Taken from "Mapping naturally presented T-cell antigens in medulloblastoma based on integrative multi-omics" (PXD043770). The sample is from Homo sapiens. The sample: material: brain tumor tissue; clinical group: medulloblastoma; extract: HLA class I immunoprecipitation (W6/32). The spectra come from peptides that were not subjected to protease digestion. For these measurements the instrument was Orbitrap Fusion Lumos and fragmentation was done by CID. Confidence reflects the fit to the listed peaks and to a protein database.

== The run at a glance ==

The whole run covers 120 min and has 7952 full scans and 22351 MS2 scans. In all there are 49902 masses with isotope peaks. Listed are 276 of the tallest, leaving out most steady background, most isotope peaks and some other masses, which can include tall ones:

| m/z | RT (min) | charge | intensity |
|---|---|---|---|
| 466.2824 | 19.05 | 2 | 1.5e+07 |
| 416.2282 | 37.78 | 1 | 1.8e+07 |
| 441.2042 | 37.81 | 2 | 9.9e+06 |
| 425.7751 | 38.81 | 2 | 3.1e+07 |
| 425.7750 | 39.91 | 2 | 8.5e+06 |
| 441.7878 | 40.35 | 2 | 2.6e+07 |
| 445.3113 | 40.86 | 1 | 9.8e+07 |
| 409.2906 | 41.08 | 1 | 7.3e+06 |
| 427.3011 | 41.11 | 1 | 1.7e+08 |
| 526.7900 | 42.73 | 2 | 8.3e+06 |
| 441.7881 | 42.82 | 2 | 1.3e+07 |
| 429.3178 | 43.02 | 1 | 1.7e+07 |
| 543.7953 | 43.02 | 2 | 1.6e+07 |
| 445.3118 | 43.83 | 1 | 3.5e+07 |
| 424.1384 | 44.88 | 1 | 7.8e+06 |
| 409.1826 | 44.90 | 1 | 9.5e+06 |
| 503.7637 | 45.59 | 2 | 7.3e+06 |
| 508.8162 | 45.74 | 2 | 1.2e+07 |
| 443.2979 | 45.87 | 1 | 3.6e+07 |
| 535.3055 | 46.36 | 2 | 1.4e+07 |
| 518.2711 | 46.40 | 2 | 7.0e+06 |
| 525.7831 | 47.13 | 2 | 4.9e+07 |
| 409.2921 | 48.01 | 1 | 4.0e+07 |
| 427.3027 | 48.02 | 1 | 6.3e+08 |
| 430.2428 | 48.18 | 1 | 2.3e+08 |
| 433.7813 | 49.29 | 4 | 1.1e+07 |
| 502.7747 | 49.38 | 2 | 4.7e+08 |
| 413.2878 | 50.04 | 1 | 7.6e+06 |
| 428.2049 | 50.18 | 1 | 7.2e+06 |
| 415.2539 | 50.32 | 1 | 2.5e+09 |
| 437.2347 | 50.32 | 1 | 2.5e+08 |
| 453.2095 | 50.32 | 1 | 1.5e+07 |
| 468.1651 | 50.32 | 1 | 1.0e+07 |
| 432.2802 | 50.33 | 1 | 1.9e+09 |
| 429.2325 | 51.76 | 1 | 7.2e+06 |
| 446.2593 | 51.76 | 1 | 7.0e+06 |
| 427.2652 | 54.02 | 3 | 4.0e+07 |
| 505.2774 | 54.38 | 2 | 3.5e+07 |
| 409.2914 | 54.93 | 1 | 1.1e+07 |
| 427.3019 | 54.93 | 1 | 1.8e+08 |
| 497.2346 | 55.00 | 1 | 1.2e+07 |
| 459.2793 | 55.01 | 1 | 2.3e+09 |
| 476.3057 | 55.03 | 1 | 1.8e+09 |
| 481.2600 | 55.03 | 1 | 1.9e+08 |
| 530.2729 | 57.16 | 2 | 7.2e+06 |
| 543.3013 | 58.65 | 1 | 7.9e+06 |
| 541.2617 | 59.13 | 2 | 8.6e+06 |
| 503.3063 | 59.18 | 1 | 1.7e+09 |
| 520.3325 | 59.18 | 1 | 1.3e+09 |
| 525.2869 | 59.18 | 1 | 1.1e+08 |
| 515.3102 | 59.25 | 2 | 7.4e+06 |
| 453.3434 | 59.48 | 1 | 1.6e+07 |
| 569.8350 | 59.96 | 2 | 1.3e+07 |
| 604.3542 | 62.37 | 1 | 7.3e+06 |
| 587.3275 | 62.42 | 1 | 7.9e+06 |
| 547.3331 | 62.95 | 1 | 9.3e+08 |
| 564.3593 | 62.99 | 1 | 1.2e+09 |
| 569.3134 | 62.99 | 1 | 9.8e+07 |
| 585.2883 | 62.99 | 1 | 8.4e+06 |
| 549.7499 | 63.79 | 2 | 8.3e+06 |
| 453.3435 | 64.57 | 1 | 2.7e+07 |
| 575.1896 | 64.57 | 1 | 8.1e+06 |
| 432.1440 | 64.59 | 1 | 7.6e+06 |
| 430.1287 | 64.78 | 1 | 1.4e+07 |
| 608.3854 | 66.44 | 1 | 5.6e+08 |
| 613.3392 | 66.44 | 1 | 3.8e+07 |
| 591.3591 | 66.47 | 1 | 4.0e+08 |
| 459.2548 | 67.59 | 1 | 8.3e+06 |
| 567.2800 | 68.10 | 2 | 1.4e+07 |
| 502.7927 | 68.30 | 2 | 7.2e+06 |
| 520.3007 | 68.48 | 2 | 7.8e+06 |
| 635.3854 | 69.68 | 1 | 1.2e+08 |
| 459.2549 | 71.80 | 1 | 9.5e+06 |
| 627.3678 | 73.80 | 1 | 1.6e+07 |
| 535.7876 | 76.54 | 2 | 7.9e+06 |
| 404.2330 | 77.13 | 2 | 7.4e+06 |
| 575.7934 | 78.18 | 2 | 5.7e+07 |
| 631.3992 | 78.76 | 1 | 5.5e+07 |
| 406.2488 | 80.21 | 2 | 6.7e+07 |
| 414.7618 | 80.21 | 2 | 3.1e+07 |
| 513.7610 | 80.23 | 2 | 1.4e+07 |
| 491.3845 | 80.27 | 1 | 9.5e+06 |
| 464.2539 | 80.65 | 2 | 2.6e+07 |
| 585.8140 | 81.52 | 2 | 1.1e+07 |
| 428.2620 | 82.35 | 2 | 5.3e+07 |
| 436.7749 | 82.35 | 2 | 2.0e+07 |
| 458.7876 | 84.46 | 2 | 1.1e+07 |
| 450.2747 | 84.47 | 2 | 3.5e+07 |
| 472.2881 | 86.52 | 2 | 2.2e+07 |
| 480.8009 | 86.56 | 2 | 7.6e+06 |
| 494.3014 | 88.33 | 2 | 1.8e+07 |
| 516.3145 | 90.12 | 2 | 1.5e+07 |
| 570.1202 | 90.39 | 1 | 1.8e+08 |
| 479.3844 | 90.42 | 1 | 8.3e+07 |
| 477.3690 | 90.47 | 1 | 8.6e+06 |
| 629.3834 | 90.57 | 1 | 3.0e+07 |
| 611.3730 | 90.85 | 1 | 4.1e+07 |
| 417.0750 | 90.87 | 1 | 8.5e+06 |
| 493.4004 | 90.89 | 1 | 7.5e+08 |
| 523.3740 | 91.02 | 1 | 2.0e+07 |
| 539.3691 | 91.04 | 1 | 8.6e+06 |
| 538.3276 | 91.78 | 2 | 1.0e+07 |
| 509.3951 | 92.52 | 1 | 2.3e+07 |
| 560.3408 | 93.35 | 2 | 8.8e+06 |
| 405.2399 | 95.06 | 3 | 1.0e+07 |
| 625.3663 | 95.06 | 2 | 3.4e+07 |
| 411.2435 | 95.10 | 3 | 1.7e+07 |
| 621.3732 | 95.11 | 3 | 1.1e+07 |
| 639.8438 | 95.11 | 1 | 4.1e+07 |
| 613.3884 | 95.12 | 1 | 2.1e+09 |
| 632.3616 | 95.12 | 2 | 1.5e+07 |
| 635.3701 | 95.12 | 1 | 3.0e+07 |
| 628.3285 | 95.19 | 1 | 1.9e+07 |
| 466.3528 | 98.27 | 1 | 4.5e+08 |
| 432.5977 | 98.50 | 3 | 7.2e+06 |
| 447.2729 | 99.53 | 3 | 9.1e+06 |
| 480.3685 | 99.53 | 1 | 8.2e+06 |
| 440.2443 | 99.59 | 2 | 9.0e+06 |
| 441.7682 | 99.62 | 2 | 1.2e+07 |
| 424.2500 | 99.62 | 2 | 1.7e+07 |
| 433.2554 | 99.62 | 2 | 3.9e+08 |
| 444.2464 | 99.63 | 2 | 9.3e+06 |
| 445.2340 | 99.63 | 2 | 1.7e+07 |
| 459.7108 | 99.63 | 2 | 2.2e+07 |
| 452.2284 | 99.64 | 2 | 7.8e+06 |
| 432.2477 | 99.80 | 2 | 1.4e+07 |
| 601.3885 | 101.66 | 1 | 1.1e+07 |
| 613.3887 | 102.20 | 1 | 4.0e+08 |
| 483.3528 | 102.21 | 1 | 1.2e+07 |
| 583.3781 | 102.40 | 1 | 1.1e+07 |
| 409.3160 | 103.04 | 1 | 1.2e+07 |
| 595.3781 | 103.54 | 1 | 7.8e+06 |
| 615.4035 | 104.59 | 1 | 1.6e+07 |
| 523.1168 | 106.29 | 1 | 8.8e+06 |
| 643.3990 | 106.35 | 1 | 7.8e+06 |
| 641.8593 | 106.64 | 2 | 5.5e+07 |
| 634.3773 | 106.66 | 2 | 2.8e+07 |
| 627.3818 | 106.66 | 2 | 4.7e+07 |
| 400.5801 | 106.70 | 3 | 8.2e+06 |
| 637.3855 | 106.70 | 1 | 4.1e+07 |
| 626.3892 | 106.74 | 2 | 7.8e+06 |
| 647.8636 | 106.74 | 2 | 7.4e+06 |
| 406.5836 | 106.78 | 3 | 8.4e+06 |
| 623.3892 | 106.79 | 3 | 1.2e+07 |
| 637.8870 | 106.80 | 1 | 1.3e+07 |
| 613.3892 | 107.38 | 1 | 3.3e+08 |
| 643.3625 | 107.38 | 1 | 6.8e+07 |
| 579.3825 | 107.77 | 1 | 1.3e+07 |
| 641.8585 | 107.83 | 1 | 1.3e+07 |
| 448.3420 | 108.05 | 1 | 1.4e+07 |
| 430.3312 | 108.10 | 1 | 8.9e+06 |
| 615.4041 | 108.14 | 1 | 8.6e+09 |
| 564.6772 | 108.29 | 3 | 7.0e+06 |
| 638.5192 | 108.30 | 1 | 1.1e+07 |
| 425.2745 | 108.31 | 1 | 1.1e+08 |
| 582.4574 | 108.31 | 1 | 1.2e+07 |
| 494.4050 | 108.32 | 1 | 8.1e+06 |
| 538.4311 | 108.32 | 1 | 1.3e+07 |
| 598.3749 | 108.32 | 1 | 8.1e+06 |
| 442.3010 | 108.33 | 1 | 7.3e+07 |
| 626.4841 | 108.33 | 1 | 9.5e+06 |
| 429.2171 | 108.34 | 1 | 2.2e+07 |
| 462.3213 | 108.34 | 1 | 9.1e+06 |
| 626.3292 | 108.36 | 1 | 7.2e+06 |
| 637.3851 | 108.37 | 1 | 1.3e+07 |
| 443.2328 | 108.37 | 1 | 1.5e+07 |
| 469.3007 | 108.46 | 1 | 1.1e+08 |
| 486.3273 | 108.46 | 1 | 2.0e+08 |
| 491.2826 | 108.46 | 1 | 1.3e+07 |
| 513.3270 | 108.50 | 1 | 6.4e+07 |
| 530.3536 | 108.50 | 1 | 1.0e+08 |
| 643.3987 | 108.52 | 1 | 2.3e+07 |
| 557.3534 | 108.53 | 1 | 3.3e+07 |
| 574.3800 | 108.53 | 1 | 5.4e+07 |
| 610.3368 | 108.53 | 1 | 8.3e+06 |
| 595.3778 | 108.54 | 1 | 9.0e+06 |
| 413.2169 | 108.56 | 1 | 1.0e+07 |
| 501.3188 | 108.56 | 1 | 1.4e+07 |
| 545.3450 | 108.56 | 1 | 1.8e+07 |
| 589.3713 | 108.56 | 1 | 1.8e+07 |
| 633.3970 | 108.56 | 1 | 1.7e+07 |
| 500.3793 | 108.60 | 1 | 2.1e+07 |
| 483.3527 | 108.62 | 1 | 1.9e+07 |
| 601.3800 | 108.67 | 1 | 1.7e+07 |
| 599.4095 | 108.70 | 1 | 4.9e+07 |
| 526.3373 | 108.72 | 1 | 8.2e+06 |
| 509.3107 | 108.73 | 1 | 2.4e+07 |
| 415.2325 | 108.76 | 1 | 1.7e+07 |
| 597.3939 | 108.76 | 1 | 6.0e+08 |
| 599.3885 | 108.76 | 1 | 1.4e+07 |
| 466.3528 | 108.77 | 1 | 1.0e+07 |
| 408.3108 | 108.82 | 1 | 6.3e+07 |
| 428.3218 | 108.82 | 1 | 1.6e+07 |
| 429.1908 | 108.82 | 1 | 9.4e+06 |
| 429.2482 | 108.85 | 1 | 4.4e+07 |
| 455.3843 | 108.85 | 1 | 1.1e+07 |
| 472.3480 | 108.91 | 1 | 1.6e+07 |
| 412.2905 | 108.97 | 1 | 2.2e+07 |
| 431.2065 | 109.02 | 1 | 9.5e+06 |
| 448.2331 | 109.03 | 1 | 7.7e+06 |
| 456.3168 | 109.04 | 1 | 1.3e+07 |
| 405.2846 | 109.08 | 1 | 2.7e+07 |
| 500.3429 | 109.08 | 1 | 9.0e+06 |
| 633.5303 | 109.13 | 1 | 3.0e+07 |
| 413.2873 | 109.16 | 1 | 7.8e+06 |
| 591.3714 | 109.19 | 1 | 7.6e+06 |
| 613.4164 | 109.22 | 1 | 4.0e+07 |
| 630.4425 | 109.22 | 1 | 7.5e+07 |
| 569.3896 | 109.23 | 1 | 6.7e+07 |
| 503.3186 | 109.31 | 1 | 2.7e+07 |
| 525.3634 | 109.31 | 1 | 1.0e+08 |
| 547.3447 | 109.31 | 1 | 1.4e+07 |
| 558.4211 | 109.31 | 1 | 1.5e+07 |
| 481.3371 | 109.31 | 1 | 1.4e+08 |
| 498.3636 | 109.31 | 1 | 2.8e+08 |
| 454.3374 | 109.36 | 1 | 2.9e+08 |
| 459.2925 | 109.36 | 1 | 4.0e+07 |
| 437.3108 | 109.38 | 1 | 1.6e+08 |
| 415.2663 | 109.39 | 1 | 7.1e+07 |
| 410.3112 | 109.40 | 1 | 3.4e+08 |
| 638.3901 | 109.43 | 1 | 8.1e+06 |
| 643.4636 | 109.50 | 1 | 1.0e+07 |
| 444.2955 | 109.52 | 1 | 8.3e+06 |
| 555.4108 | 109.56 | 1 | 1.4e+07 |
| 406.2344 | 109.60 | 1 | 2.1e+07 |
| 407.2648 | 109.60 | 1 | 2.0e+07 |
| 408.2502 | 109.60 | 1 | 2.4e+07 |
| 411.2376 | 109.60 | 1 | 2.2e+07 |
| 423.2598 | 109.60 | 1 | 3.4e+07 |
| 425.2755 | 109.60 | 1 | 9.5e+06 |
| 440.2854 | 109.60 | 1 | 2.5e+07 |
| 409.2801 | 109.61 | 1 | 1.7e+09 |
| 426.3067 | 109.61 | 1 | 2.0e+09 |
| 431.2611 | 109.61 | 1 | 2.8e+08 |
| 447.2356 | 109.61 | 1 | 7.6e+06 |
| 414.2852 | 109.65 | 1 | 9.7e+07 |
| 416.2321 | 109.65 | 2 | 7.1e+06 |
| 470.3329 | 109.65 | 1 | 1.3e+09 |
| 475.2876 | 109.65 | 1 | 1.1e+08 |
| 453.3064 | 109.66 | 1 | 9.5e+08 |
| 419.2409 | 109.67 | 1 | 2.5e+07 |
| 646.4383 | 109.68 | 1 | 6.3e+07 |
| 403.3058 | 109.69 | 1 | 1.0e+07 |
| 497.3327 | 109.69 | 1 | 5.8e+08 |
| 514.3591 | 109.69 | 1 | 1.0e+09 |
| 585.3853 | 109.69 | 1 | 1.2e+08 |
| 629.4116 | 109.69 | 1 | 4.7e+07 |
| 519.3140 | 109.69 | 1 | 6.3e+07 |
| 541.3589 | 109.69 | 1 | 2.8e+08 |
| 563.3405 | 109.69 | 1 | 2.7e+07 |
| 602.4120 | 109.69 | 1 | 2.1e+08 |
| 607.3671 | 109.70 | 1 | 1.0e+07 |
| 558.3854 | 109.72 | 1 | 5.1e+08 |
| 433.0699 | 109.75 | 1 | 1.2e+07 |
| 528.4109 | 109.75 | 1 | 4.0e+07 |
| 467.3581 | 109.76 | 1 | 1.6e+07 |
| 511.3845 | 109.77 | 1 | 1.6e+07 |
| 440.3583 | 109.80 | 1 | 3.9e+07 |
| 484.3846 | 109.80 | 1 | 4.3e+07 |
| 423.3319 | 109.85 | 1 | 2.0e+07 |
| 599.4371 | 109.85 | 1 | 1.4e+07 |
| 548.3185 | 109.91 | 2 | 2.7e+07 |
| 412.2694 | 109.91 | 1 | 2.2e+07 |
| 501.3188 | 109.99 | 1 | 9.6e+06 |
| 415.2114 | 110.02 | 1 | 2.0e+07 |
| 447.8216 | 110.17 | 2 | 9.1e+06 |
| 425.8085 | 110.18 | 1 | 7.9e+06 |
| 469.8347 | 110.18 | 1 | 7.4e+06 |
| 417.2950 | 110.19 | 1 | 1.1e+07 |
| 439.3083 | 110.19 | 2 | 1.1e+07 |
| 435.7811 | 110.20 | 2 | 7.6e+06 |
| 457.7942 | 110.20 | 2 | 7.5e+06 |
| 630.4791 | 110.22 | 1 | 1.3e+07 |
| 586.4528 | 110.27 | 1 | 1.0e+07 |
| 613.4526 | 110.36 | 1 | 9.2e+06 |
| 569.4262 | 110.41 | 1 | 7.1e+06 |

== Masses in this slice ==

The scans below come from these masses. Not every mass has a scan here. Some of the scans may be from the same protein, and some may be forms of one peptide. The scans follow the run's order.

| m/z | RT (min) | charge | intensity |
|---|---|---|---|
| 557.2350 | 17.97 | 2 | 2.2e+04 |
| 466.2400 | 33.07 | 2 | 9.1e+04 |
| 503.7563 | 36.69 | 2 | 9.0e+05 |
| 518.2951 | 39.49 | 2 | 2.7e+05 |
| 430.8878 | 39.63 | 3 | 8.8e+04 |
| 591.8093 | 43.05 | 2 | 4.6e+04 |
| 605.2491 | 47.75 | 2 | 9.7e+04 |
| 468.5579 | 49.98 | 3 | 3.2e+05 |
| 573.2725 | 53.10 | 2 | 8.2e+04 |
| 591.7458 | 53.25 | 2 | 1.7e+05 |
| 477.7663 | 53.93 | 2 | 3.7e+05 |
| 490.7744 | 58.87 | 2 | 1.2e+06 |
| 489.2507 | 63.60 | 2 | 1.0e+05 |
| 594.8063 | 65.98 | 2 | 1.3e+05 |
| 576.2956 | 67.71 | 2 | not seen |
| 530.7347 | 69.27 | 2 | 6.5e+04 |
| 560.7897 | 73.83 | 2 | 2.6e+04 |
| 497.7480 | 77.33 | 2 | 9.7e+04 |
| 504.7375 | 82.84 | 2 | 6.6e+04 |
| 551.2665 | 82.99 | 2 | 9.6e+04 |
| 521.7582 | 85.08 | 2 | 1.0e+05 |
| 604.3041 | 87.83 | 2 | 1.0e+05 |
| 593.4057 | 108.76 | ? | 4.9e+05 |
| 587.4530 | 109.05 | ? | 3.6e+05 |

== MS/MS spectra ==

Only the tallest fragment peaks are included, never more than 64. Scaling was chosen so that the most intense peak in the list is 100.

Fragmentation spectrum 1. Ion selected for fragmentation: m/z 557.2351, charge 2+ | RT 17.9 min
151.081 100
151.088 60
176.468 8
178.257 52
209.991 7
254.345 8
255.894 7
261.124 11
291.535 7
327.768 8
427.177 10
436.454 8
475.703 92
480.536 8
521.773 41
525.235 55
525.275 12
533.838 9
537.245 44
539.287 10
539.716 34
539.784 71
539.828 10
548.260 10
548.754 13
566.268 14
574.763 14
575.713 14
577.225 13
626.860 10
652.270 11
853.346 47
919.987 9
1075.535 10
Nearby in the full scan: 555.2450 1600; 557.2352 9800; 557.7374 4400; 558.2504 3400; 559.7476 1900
Annotation: 537.245 y4 | 652.270 y5 +D | 853.346 y7 +SN | 427.177 y7^2 | 475.703 y8^2 +P | 261.124 b2 +YP | 577.225 b5 +SND | 525.235 precursor-CH4SO^2
Peptide candidates:
- YPSNDSRQM[+15.9949]: confident, 99%
Protein: Protein-arginine deiminase type-4 (PADI4, Q9UM07)

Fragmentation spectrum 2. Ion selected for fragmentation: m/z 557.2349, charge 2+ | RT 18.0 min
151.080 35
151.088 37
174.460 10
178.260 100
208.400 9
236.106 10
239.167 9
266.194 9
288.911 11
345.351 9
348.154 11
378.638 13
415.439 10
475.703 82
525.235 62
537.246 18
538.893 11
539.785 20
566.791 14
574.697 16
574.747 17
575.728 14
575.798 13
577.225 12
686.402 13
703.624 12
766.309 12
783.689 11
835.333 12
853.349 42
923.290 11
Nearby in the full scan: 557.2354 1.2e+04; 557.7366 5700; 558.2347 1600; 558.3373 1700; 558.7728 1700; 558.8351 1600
Same precursor as scan 1 and at about the same time. Recurring here: that scan's b5, y4, y7 and y8^2.
Annotation: 537.246 y4 | 766.309 y6 +ND | 853.349 y7 +S | 475.703 y8^2 +P | 348.154 b3 +YPS | 577.225 b5 +ND | 835.333 y7-H2O | 525.235 precursor-CH4SO^2
Peptide candidates:
- YPSNDSRQM[+15.9949]: confident, 99%
Protein: Protein-arginine deiminase type-4 (PADI4, Q9UM07)

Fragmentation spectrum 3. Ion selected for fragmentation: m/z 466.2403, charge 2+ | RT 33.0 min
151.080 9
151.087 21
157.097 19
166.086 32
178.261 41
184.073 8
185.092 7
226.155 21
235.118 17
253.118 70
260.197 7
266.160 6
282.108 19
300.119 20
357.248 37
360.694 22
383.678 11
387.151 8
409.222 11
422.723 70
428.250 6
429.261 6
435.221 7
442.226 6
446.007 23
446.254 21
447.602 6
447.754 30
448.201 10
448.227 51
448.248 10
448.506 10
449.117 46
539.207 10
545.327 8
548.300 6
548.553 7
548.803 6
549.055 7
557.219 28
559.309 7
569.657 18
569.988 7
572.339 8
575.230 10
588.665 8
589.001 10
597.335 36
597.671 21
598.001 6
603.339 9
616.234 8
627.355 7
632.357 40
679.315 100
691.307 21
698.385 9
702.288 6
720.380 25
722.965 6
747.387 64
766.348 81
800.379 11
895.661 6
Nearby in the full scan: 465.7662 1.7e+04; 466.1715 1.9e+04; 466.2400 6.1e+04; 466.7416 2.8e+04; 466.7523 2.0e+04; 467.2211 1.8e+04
Annotation: 260.197 y2 +KL | 357.248 y3 +P | 545.327 y5 +ST | 632.357 y6 +S | 747.387 y7 +D | 422.723 y8^2 +P | 185.092 b2 +SP | 300.119 b3 +D | 387.151 b4 +S | 575.230 b6 +ST | 800.379 b8 +PK | 282.108 b3-H2O | 557.219 b6-H2O | 157.097 a2
Peptide candidates:
- SPDSSTPKL: confident, 99%
Protein: G2 and S phase-expressed protein 1 (GTSE1, Q9NYZ3)

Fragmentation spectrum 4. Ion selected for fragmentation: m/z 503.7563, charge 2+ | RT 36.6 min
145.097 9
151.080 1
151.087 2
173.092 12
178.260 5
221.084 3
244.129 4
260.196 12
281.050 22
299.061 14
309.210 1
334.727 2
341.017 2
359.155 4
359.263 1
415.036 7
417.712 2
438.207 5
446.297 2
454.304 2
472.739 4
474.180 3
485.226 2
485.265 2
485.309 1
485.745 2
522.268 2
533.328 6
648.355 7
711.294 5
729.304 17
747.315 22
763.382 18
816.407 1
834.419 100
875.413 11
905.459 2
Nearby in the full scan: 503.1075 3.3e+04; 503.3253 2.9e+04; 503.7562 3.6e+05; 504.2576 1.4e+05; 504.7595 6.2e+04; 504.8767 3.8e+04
Annotation: 260.196 y2 +KL | 359.263 y3 +V | 446.297 y4 +S | 533.328 y5 +S | 648.355 y6 +D | 763.382 y7 +D | 834.419 y8 +A | 417.712 y8^2 | 905.459 y9 +A | 173.092 b2 +TA | 244.129 b3 +A | 359.155 b4 +D | 474.180 b5 +D | 747.315 b8 +SSV | 875.413 b9 +K | 438.207 b9^2 | 816.407 y8-H2O | 729.304 b8-H2O | 145.097 a2
Peptide candidates:
- TAADDSSVKL: confident, 99%
Protein: Pre-mRNA-processing factor 19 (PRPF19, Q9UMS4)

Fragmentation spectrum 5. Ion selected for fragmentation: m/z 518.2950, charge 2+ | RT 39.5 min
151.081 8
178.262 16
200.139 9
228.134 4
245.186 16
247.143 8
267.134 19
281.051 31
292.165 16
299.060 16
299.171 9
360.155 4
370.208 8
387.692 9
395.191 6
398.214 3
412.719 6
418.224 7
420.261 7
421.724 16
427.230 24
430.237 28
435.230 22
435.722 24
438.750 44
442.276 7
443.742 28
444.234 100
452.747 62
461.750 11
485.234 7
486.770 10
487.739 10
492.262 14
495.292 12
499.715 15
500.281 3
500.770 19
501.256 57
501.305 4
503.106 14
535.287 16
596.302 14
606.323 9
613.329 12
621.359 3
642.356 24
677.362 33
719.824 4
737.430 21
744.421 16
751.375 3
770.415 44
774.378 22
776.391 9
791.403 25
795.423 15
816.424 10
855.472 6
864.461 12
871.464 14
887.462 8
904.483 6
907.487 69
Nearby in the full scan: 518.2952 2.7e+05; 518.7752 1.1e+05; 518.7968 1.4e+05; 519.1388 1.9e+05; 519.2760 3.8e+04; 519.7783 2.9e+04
Annotation: 245.186 y2 +LL | 501.305 y5 +AAN | 744.421 y7 +KD | 907.487 y8 +Y | 292.165 b2 +KY | 420.261 b3 +K | 535.287 b4 +D | 606.323 b5 +A | 677.362 b6 +A | 791.403 b7 +N | 904.483 b8 +L | 452.747 b8^2 | 774.378 b7-NH3 | 387.692 b7-NH3^2 | 887.462 b8-NH3 | 443.742 b8-H2O^2 | 444.234 b8-NH3^2 | 299.171 internal ANL | 370.208 internal AANL
Peptide candidates:
- KYKDAANLL: confident, 99%
Protein: Kinesin light chain 1 (KLC1, Q07866)

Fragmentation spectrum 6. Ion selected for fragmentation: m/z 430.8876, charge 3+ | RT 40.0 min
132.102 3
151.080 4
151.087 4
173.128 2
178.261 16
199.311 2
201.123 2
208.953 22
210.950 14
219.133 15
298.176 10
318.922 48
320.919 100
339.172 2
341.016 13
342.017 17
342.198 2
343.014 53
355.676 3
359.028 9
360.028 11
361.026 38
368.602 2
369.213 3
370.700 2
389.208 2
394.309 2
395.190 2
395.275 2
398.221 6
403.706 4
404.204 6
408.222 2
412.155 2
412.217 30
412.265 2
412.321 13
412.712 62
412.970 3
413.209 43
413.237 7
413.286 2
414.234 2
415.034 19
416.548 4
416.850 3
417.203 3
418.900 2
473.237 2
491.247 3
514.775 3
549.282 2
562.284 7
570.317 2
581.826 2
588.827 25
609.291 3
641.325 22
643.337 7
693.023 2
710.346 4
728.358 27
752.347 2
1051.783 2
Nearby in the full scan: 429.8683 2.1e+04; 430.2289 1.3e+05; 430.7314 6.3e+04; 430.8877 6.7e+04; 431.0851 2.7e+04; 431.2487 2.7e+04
Annotation: none made
Peptide candidates: unidentified

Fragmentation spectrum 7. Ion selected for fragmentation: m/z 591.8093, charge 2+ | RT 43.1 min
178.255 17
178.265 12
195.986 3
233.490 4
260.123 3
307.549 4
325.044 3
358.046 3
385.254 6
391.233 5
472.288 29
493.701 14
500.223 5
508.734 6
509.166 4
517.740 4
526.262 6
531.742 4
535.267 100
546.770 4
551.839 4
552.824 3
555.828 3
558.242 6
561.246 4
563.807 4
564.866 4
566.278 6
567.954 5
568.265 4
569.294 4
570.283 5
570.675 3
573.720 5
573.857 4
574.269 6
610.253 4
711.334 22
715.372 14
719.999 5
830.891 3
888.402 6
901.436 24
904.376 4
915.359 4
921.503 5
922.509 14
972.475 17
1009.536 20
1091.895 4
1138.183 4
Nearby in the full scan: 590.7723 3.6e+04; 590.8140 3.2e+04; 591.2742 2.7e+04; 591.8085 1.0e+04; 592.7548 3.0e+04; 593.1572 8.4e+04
Annotation: 385.254 y3 +PRL | 472.288 y4 +S | 715.372 y6 +QD | 901.436 y8 +GE | 972.475 y9 +A | 535.267 y10^2 +P | 711.334 b7 | 526.262 b10^2 +SPR | 570.283 y5-NH3
Peptide candidates:
- LPAGEQDSPRL: confident, 99%
Protein: Rho GTPase-activating protein 6 (ARHGAP6, O43182)

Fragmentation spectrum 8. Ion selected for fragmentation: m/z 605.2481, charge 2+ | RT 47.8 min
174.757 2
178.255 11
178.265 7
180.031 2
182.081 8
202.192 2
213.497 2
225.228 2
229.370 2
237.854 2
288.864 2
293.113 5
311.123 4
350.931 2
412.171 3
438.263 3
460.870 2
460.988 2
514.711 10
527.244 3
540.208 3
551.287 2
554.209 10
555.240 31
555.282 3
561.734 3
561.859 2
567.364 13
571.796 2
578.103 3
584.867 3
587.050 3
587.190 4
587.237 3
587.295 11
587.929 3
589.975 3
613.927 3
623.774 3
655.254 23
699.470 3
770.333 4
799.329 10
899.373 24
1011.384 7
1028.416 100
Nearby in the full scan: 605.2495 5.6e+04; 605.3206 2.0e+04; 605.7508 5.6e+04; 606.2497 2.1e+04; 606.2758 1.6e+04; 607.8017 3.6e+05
Annotation: 182.081 y1 +Y | 311.123 y2 +E | 554.209 y4 +NE | 655.254 y5 +T | 555.240 b5 | 770.333 b7 +TN | 899.373 b8 +E | 1028.416 b9 +E | 293.113 y2-H2O | 1011.384 b9-NH3 | 527.244 a5
Peptide candidates:
- NPDDITNEEY: confident, 99%
Protein: Heat shock protein HSP 90-alpha (HSP90AA1, P07900) (or a close relative)

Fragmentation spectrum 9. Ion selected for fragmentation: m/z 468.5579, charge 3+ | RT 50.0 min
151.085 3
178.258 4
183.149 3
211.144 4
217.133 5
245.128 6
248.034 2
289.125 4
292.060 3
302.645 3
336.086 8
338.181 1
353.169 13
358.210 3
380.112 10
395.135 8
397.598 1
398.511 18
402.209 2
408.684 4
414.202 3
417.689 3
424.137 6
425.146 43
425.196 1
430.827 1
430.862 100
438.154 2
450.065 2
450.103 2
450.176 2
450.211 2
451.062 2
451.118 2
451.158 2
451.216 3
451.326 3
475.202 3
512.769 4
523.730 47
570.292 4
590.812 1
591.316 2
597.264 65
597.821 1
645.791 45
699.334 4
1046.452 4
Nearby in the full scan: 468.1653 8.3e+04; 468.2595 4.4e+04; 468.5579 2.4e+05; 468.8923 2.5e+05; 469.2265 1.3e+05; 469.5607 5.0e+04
Annotation: 338.181 y2 +RY | 302.645 y4^2 +HE | 353.169 y5^2 +T | 417.689 y6^2 +E | 475.202 y7^2 +D | 1046.452 y8 +P | 523.730 y8^2 | 597.264 y9^2 +F | 398.511 y9^3 | 645.791 y10^2 +P | 430.862 y10^3 | 211.144 b2 +LP | 358.210 b3 +F | 570.292 b5 +PD | 699.334 b6 +E | 408.684 y6-H2O^2 | 183.149 a2 | 217.133 internal PF-CO | 245.128 internal PF
Peptide candidates:
- LPFPDETHERY: confident, 99%
Protein: GPI-anchor transamidase component GPAA1 (GPAA1, O43292)

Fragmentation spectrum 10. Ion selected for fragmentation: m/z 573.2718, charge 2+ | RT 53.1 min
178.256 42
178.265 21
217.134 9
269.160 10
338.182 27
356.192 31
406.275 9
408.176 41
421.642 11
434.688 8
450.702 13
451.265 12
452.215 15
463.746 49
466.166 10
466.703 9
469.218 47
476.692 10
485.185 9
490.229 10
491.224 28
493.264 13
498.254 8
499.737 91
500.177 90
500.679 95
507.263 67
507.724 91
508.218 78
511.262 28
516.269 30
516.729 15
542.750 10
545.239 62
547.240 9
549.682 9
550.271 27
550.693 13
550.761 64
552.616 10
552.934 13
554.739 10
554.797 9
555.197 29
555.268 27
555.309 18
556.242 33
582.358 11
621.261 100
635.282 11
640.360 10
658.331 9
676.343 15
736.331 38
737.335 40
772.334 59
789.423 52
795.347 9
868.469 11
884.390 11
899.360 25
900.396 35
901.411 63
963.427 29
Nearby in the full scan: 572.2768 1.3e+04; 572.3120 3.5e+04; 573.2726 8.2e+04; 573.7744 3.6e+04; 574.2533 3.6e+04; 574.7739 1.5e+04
Annotation: 511.262 y4 | 658.331 y5 +F | 901.411 y7 +EN | 499.737 y8^2 +P | 635.282 b5 | 772.334 b6 +H | 900.396 b7 +Q | 450.702 b7^2 | 507.724 b8^2 +N | 884.390 y7-NH3 | 491.224 y8-NH3^2 | 217.134 a2
Peptide candidates:
- FPENFHQNL: confident, 99%
Protein: COMM domain-containing protein 9 (COMMD9, Q9P000)
Likely co-fragmented peptide: RYQDIIHSI [z=2] - 356.192 y3 | 582.358 y5 | 676.343 b5 | 789.423 b6

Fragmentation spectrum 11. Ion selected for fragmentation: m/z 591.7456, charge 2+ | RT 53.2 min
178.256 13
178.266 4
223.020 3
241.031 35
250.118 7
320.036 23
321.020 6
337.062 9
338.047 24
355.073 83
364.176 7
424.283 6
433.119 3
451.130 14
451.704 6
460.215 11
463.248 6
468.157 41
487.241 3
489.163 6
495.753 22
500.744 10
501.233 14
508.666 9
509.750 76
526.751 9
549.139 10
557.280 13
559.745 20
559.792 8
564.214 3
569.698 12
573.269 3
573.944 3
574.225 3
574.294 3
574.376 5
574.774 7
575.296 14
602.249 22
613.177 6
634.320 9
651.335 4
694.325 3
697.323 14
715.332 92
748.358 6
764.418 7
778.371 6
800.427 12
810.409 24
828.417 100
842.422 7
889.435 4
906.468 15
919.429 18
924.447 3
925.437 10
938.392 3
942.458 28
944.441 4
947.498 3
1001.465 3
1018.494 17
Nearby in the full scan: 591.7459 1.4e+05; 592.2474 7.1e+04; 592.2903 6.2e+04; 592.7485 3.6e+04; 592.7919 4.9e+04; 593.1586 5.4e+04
Annotation: none made
Peptide candidates: no reliable match
Part of the spectrum fits: NYKDLNGNVF [z=2] - 634.320 b5 | 748.358 b6 | 778.371 y7 | 906.468 y8 | 919.429 b8 | 1018.494 b9

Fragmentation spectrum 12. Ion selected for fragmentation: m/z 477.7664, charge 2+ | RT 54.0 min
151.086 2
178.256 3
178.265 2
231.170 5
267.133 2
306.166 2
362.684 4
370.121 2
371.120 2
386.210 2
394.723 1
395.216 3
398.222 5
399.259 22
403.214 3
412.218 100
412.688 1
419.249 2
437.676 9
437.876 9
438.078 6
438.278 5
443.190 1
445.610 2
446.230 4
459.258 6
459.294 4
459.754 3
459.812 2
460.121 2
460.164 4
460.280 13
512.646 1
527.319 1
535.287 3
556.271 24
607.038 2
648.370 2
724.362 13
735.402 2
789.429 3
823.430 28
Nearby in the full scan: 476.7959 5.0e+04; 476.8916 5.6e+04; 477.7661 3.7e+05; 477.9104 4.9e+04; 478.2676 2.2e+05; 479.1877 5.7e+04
Annotation: 231.170 y2 +VL | 399.259 y4 +PA | 527.319 y5 +Q | 556.271 b5 | 724.362 b7 +PA | 823.430 b8 +V
Peptide candidates:
- QAEVQPAVL: leaning, 75%
- QLGEAGPAVL: doubtful, 25%
Protein: StAR-related lipid transfer protein 8 (STARD8, Q92502), if the peptide is right

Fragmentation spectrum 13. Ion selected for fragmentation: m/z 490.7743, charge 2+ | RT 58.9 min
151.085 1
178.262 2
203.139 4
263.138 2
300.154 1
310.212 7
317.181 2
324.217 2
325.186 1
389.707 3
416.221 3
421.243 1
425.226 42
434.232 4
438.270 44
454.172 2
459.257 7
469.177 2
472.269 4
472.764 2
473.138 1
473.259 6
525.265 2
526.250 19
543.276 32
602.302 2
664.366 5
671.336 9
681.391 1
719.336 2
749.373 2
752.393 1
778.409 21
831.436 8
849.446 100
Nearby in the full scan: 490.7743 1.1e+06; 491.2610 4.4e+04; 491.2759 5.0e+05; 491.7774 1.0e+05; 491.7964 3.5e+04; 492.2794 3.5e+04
Annotation: 203.139 y2 +AL | 317.181 y3 +N | 543.276 y5 +PE | 671.336 y6 +Q | 310.212 b3 +LPV | 438.270 b4 +Q | 664.366 b6 +PE | 778.409 b7 +N | 849.446 b8 +A | 300.154 y3-NH3 | 525.265 y5-H2O | 526.250 y5-NH3 | 752.393 y7-H2O | 421.243 b4-NH3 | 831.436 b8-H2O | 325.186 internal PVQ
Peptide candidates:
- LPVQPENAL: confident, 99%
Protein: Torsin-1A-interacting protein 1 (TOR1AIP1, Q5JTV8)

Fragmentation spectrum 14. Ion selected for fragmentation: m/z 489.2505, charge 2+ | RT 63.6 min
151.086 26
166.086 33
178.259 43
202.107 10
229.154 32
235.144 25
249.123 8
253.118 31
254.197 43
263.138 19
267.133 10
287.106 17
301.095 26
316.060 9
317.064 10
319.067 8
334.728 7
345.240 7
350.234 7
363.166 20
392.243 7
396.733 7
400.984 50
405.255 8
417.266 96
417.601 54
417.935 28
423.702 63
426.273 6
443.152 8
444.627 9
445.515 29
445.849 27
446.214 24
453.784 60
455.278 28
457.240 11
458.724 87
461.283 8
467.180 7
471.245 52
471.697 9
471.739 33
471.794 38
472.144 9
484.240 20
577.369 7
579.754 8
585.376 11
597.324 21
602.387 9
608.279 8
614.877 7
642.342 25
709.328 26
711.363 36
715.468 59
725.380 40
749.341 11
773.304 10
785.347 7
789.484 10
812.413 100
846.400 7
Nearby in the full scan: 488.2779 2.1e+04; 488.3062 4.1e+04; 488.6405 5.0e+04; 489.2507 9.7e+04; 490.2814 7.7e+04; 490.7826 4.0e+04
Annotation: 166.086 y1 +F | 267.133 y2 +T | 484.240 b5 | 597.324 b6 +L | 711.363 b7 +N | 812.413 b8 +T | 249.123 y2-H2O | 363.166 y3-H2O | 749.341 y7-H2O | 846.400 y8-H2O
Peptide candidates:
- LPSGELNTF: confident, 98%
Protein: Nidogen-2 (NID2, Q14112)

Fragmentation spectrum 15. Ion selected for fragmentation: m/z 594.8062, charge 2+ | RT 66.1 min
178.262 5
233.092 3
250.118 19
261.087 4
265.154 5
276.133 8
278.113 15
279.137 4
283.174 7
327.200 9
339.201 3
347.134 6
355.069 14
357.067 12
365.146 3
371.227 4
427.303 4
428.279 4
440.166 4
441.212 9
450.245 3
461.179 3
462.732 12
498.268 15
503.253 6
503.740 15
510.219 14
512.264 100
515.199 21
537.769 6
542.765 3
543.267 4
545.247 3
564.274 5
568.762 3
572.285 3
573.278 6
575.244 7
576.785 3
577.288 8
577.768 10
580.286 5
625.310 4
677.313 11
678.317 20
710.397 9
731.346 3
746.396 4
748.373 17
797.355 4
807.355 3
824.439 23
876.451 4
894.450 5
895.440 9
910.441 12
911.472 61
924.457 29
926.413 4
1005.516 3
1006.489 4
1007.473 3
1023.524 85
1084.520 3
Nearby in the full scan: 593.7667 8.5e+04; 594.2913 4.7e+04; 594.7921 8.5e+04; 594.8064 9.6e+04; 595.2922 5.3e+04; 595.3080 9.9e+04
Annotation: 265.154 y2 +VF | 924.457 b8 | 462.732 b8^2 | 1023.524 b9 +V | 512.264 b9^2 | 1005.516 b9-H2O | 1006.489 b9-NH3
Peptide candidates:
- VFHPSQDLVF: doubtful, 30%
Protein: Pre-mRNA-processing factor 19 (PRPF19, Q9UMS4), if the peptide is right
Likely co-fragmented peptide: NYSNIRFQF [z=2] - 278.113 b2 | 365.146 b3 | 441.212 y3 | 710.397 y5 | 748.373 b6 | 824.439 y6 | 895.440 b7 | 911.472 y7

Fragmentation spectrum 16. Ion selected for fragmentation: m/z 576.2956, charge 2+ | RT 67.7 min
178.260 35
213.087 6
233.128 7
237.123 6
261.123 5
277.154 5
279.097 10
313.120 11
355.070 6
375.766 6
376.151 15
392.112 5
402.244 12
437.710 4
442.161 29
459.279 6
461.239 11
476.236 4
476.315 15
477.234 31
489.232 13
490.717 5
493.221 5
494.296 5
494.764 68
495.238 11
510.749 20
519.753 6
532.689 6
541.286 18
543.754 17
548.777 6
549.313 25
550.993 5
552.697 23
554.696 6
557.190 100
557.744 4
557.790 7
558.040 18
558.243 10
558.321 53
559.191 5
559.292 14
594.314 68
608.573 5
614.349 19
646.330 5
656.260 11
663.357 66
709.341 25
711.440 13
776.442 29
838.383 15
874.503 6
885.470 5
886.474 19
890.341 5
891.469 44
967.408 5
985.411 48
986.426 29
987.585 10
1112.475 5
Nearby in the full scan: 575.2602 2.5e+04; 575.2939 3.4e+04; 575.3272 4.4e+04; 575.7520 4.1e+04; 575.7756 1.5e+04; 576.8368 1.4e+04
Annotation: 402.244 y3 +NRL | 549.313 y4 +F | 663.357 y5 +N | 776.442 y6 +I | 891.469 y7 +D | 494.764 y8^2 +P | 261.123 b2 +YP | 376.151 b3 +D | 489.232 b4 +I | 510.749 b8^2 | 646.330 y5-NH3 | 233.128 a2 | 461.239 a4
Peptide candidates:
- YPDINFNRL: confident, 99%
Protein: Poly(ADP-ribose) glycohydrolase (PARG, Q86W56)

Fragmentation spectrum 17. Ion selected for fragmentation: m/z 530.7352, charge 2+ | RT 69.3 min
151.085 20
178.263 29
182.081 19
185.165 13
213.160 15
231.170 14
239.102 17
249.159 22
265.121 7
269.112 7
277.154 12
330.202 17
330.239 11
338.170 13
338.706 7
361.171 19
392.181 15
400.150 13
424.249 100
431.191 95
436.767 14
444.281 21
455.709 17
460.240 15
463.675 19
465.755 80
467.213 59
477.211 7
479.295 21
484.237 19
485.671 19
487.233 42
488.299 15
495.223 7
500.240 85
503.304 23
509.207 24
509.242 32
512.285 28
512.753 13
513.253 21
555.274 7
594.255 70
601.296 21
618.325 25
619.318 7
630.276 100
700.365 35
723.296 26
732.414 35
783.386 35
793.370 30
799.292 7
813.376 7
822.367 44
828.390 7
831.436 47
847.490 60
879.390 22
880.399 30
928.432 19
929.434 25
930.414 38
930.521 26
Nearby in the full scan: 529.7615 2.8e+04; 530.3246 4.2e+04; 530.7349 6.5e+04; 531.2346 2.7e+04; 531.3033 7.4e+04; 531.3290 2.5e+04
Annotation: 182.081 y1 +Y | 239.102 y2 +G | 338.170 y3 +V | 467.213 y4 +E | 630.276 y5 +Y | 431.191 b4 | 594.255 b5 +Y | 723.296 b6 +E | 822.367 b7 +V | 879.390 b8 +G | 392.181 internal YEV
Peptide candidates:
- GPFEYEVGY: confident, 99%
Protein: Putative phospholipase B-like 2 (PLBD2, Q8NHP8)
Likely co-fragmented peptide: IYNQVNVVL [z=2] - 231.170 y2 | 277.154 b2 | 330.239 y3 | 444.281 y4 | 618.325 b5 | 831.436 b7

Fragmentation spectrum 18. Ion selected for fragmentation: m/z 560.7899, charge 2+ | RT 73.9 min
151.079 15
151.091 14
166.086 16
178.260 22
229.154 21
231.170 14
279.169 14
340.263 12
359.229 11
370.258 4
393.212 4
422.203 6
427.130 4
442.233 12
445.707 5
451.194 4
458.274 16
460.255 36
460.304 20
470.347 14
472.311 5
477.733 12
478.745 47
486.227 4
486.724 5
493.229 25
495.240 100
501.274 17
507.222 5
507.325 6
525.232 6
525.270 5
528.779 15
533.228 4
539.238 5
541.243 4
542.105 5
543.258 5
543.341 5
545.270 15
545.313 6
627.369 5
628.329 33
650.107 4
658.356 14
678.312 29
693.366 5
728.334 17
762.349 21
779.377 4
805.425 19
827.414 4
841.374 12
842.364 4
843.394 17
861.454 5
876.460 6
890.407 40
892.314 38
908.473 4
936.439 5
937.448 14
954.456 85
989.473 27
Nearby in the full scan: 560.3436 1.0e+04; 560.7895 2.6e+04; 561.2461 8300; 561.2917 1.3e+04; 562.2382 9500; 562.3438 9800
Annotation: 231.170 y2 +VL | 359.229 y3 +Q | 472.311 y4 +L | 876.460 y7 +M[+15.9949]QE | 762.349 b6 | 890.407 b7 +Q | 989.473 b8 +V
Peptide candidates:
- FPM[+15.9949]QELQVL: fairly confident, 85%
Protein: Glutamine and serine-rich protein 1 (QSER1, Q2KHR3)
Likely co-fragmented peptide: TTYPNTYIF [z=2] - 166.086 y1 | 279.169 y2 | 442.233 y3 | 678.312 b6 | 841.374 b7 | 954.456 b8

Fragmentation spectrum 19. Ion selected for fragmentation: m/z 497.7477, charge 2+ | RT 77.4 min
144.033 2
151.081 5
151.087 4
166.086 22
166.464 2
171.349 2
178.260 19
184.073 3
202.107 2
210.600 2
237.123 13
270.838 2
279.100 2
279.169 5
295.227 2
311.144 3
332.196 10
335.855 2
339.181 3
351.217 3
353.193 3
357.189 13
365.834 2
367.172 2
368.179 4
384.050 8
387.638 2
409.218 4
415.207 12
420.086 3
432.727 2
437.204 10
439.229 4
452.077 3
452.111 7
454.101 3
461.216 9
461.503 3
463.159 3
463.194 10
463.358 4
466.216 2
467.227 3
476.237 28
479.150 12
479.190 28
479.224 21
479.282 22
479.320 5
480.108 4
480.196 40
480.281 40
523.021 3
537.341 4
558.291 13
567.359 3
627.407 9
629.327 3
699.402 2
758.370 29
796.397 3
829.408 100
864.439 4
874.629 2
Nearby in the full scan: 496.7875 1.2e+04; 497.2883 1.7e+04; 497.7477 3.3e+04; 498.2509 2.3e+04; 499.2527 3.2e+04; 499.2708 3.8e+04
Annotation: 166.086 y1 +F | 237.123 y2 +A | 437.204 y4 +AE | 558.291 b5 | 629.327 b6 +A | 758.370 b7 +E | 829.408 b8 +A
Peptide candidates:
- LPFAEAEAF: confident, 98%
Protein: MAP7 domain-containing protein 1 (MAP7D1, Q3KQU3)

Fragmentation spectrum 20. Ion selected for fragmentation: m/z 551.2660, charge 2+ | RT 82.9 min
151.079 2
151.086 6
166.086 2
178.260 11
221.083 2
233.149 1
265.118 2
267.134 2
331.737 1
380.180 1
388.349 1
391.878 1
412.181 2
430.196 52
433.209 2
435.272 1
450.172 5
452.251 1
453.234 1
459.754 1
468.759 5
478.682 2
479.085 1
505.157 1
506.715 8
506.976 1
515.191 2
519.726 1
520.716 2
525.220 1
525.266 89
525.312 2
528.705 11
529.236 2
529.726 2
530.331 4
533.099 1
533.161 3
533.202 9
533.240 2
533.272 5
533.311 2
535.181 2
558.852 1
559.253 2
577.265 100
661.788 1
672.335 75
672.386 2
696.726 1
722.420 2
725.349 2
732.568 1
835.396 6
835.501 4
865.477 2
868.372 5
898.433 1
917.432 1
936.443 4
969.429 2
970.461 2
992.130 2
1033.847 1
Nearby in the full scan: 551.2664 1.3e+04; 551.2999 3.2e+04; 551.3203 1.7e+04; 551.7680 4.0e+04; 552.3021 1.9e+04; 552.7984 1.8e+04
Annotation: 166.086 y1 +F | 267.134 y2 +T | 430.196 y3 +Y | 577.265 y4 +F | 412.181 b4 | 525.266 b5 +I | 672.335 b6 +F | 835.396 b7 +Y | 936.443 b8 +T | 559.253 y4-H2O | 898.433 y7-H2O | 265.118 internal YT
Peptide candidates:
- GQPEIFYTF: confident, 99%
Protein: Conserved oligomeric Golgi complex subunit 5 (COG5, Q9UP83)

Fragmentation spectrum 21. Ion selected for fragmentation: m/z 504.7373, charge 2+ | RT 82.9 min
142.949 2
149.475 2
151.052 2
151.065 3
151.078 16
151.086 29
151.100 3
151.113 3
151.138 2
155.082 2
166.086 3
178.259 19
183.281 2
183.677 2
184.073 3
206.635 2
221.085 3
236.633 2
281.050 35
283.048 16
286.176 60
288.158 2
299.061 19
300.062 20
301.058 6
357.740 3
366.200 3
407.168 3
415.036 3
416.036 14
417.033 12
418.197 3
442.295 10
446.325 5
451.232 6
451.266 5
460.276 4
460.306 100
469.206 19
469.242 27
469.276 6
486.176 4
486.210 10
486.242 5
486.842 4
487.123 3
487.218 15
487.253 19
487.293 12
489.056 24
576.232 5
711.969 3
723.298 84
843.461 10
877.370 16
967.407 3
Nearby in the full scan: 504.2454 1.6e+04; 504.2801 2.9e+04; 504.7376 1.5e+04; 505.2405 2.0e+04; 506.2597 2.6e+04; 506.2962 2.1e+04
Annotation: 286.176 y3 +PGL | 576.232 b5 | 723.298 b6 +F | 877.370 b8 +PG
Peptide candidates:
- FPDTDFPGL: leaning, 80%
Protein: Protein-arginine deiminase type-4 (PADI4, Q9UM07), if the peptide is right

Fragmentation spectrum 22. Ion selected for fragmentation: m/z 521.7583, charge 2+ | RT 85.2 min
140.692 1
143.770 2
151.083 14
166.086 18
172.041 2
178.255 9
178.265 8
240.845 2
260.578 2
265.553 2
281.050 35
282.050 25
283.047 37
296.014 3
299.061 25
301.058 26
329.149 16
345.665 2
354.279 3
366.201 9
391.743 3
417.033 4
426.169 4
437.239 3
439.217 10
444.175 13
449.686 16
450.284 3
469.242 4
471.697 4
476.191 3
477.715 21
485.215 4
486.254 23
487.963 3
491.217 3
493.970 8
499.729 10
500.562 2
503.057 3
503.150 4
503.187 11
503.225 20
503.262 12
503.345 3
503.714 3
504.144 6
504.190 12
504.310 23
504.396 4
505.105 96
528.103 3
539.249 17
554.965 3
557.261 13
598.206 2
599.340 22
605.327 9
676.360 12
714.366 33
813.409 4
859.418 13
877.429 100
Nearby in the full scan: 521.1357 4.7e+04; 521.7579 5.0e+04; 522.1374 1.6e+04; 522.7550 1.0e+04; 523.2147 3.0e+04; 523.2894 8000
Annotation: 166.086 y1 +F | 329.149 y2 +Y | 444.175 y3 +D | 557.261 y4 +L | 486.254 b5 | 599.340 b6 +L | 714.366 b7 +D | 877.429 b8 +Y | 426.169 y3-H2O | 539.249 y4-H2O | 859.418 b8-H2O
Peptide candidates:
- TPTSVLDYF: confident, 99%
Protein: Replication factor C subunit 1 (RFC1, P35251)

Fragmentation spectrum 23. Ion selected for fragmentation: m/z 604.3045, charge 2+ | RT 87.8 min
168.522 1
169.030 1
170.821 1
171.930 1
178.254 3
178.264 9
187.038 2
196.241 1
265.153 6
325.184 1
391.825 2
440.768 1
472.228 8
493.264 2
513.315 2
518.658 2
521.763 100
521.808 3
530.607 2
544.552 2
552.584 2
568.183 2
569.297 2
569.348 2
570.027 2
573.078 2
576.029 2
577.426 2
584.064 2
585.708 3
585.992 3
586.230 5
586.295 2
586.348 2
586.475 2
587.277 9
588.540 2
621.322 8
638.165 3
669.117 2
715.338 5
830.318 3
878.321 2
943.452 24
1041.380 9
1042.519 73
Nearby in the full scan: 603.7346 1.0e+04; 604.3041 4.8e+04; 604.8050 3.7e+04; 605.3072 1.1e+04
Annotation: 265.153 y2 +VF | 493.264 y4 +DL | 621.322 y5 +Q | 587.277 b5 | 715.338 b6 +Q | 943.452 b8 +DL | 1042.519 b9 +V
Peptide candidates:
- FPDQVQDLVF: fairly confident, 90%
Protein: Dedicator of cytokinesis protein 7 (DOCK7, Q96N67)

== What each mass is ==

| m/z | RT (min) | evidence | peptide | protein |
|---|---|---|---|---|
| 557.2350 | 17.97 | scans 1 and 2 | YPSNDSRQM[+15.9949] | PADI4 |
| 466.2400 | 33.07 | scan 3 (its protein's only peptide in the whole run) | SPDSSTPKL | GTSE1 (rests on one peptide) |
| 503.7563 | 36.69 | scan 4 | TAADDSSVKL | PRPF19 |
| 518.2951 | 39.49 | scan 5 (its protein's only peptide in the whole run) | KYKDAANLL | KLC1 (rests on one peptide) |
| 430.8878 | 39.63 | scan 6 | unlabelled | - |
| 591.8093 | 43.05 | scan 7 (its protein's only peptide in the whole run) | LPAGEQDSPRL | ARHGAP6 (rests on one peptide) |
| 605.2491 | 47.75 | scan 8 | NPDDITNEEY | HSP90AA1 (or a close relative) |
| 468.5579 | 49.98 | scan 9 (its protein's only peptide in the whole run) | LPFPDETHERY | GPAA1 (rests on one peptide) |
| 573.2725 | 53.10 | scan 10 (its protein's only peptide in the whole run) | FPENFHQNL | COMMD9 (rests on one peptide) |
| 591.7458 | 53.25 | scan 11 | unlabelled | - |
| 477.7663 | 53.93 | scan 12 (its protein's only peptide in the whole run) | QAEVQPAVL (uncertain) | STARD8, if the peptide is right (rests on one peptide) |
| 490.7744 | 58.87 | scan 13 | LPVQPENAL | TOR1AIP1 |
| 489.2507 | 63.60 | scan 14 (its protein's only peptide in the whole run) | LPSGELNTF | NID2 (rests on one peptide) |
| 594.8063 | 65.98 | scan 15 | VFHPSQDLVF (only a guess) | PRPF19, if the peptide is right |
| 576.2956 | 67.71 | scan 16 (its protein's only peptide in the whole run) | YPDINFNRL | PARG (rests on one peptide) |
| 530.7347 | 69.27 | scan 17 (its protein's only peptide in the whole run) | GPFEYEVGY | PLBD2 (rests on one peptide) |
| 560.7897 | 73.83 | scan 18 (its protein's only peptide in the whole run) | FPM[+15.9949]QELQVL | QSER1 (rests on one peptide) |
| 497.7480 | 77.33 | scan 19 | LPFAEAEAF | MAP7D1 |
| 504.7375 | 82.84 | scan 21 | FPDTDFPGL (uncertain) | PADI4, if the peptide is right |
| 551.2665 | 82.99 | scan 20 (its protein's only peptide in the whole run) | GQPEIFYTF | COG5 (rests on one peptide) |
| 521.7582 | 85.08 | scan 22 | TPTSVLDYF | RFC1 |
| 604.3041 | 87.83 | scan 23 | FPDQVQDLVF | DOCK7 |
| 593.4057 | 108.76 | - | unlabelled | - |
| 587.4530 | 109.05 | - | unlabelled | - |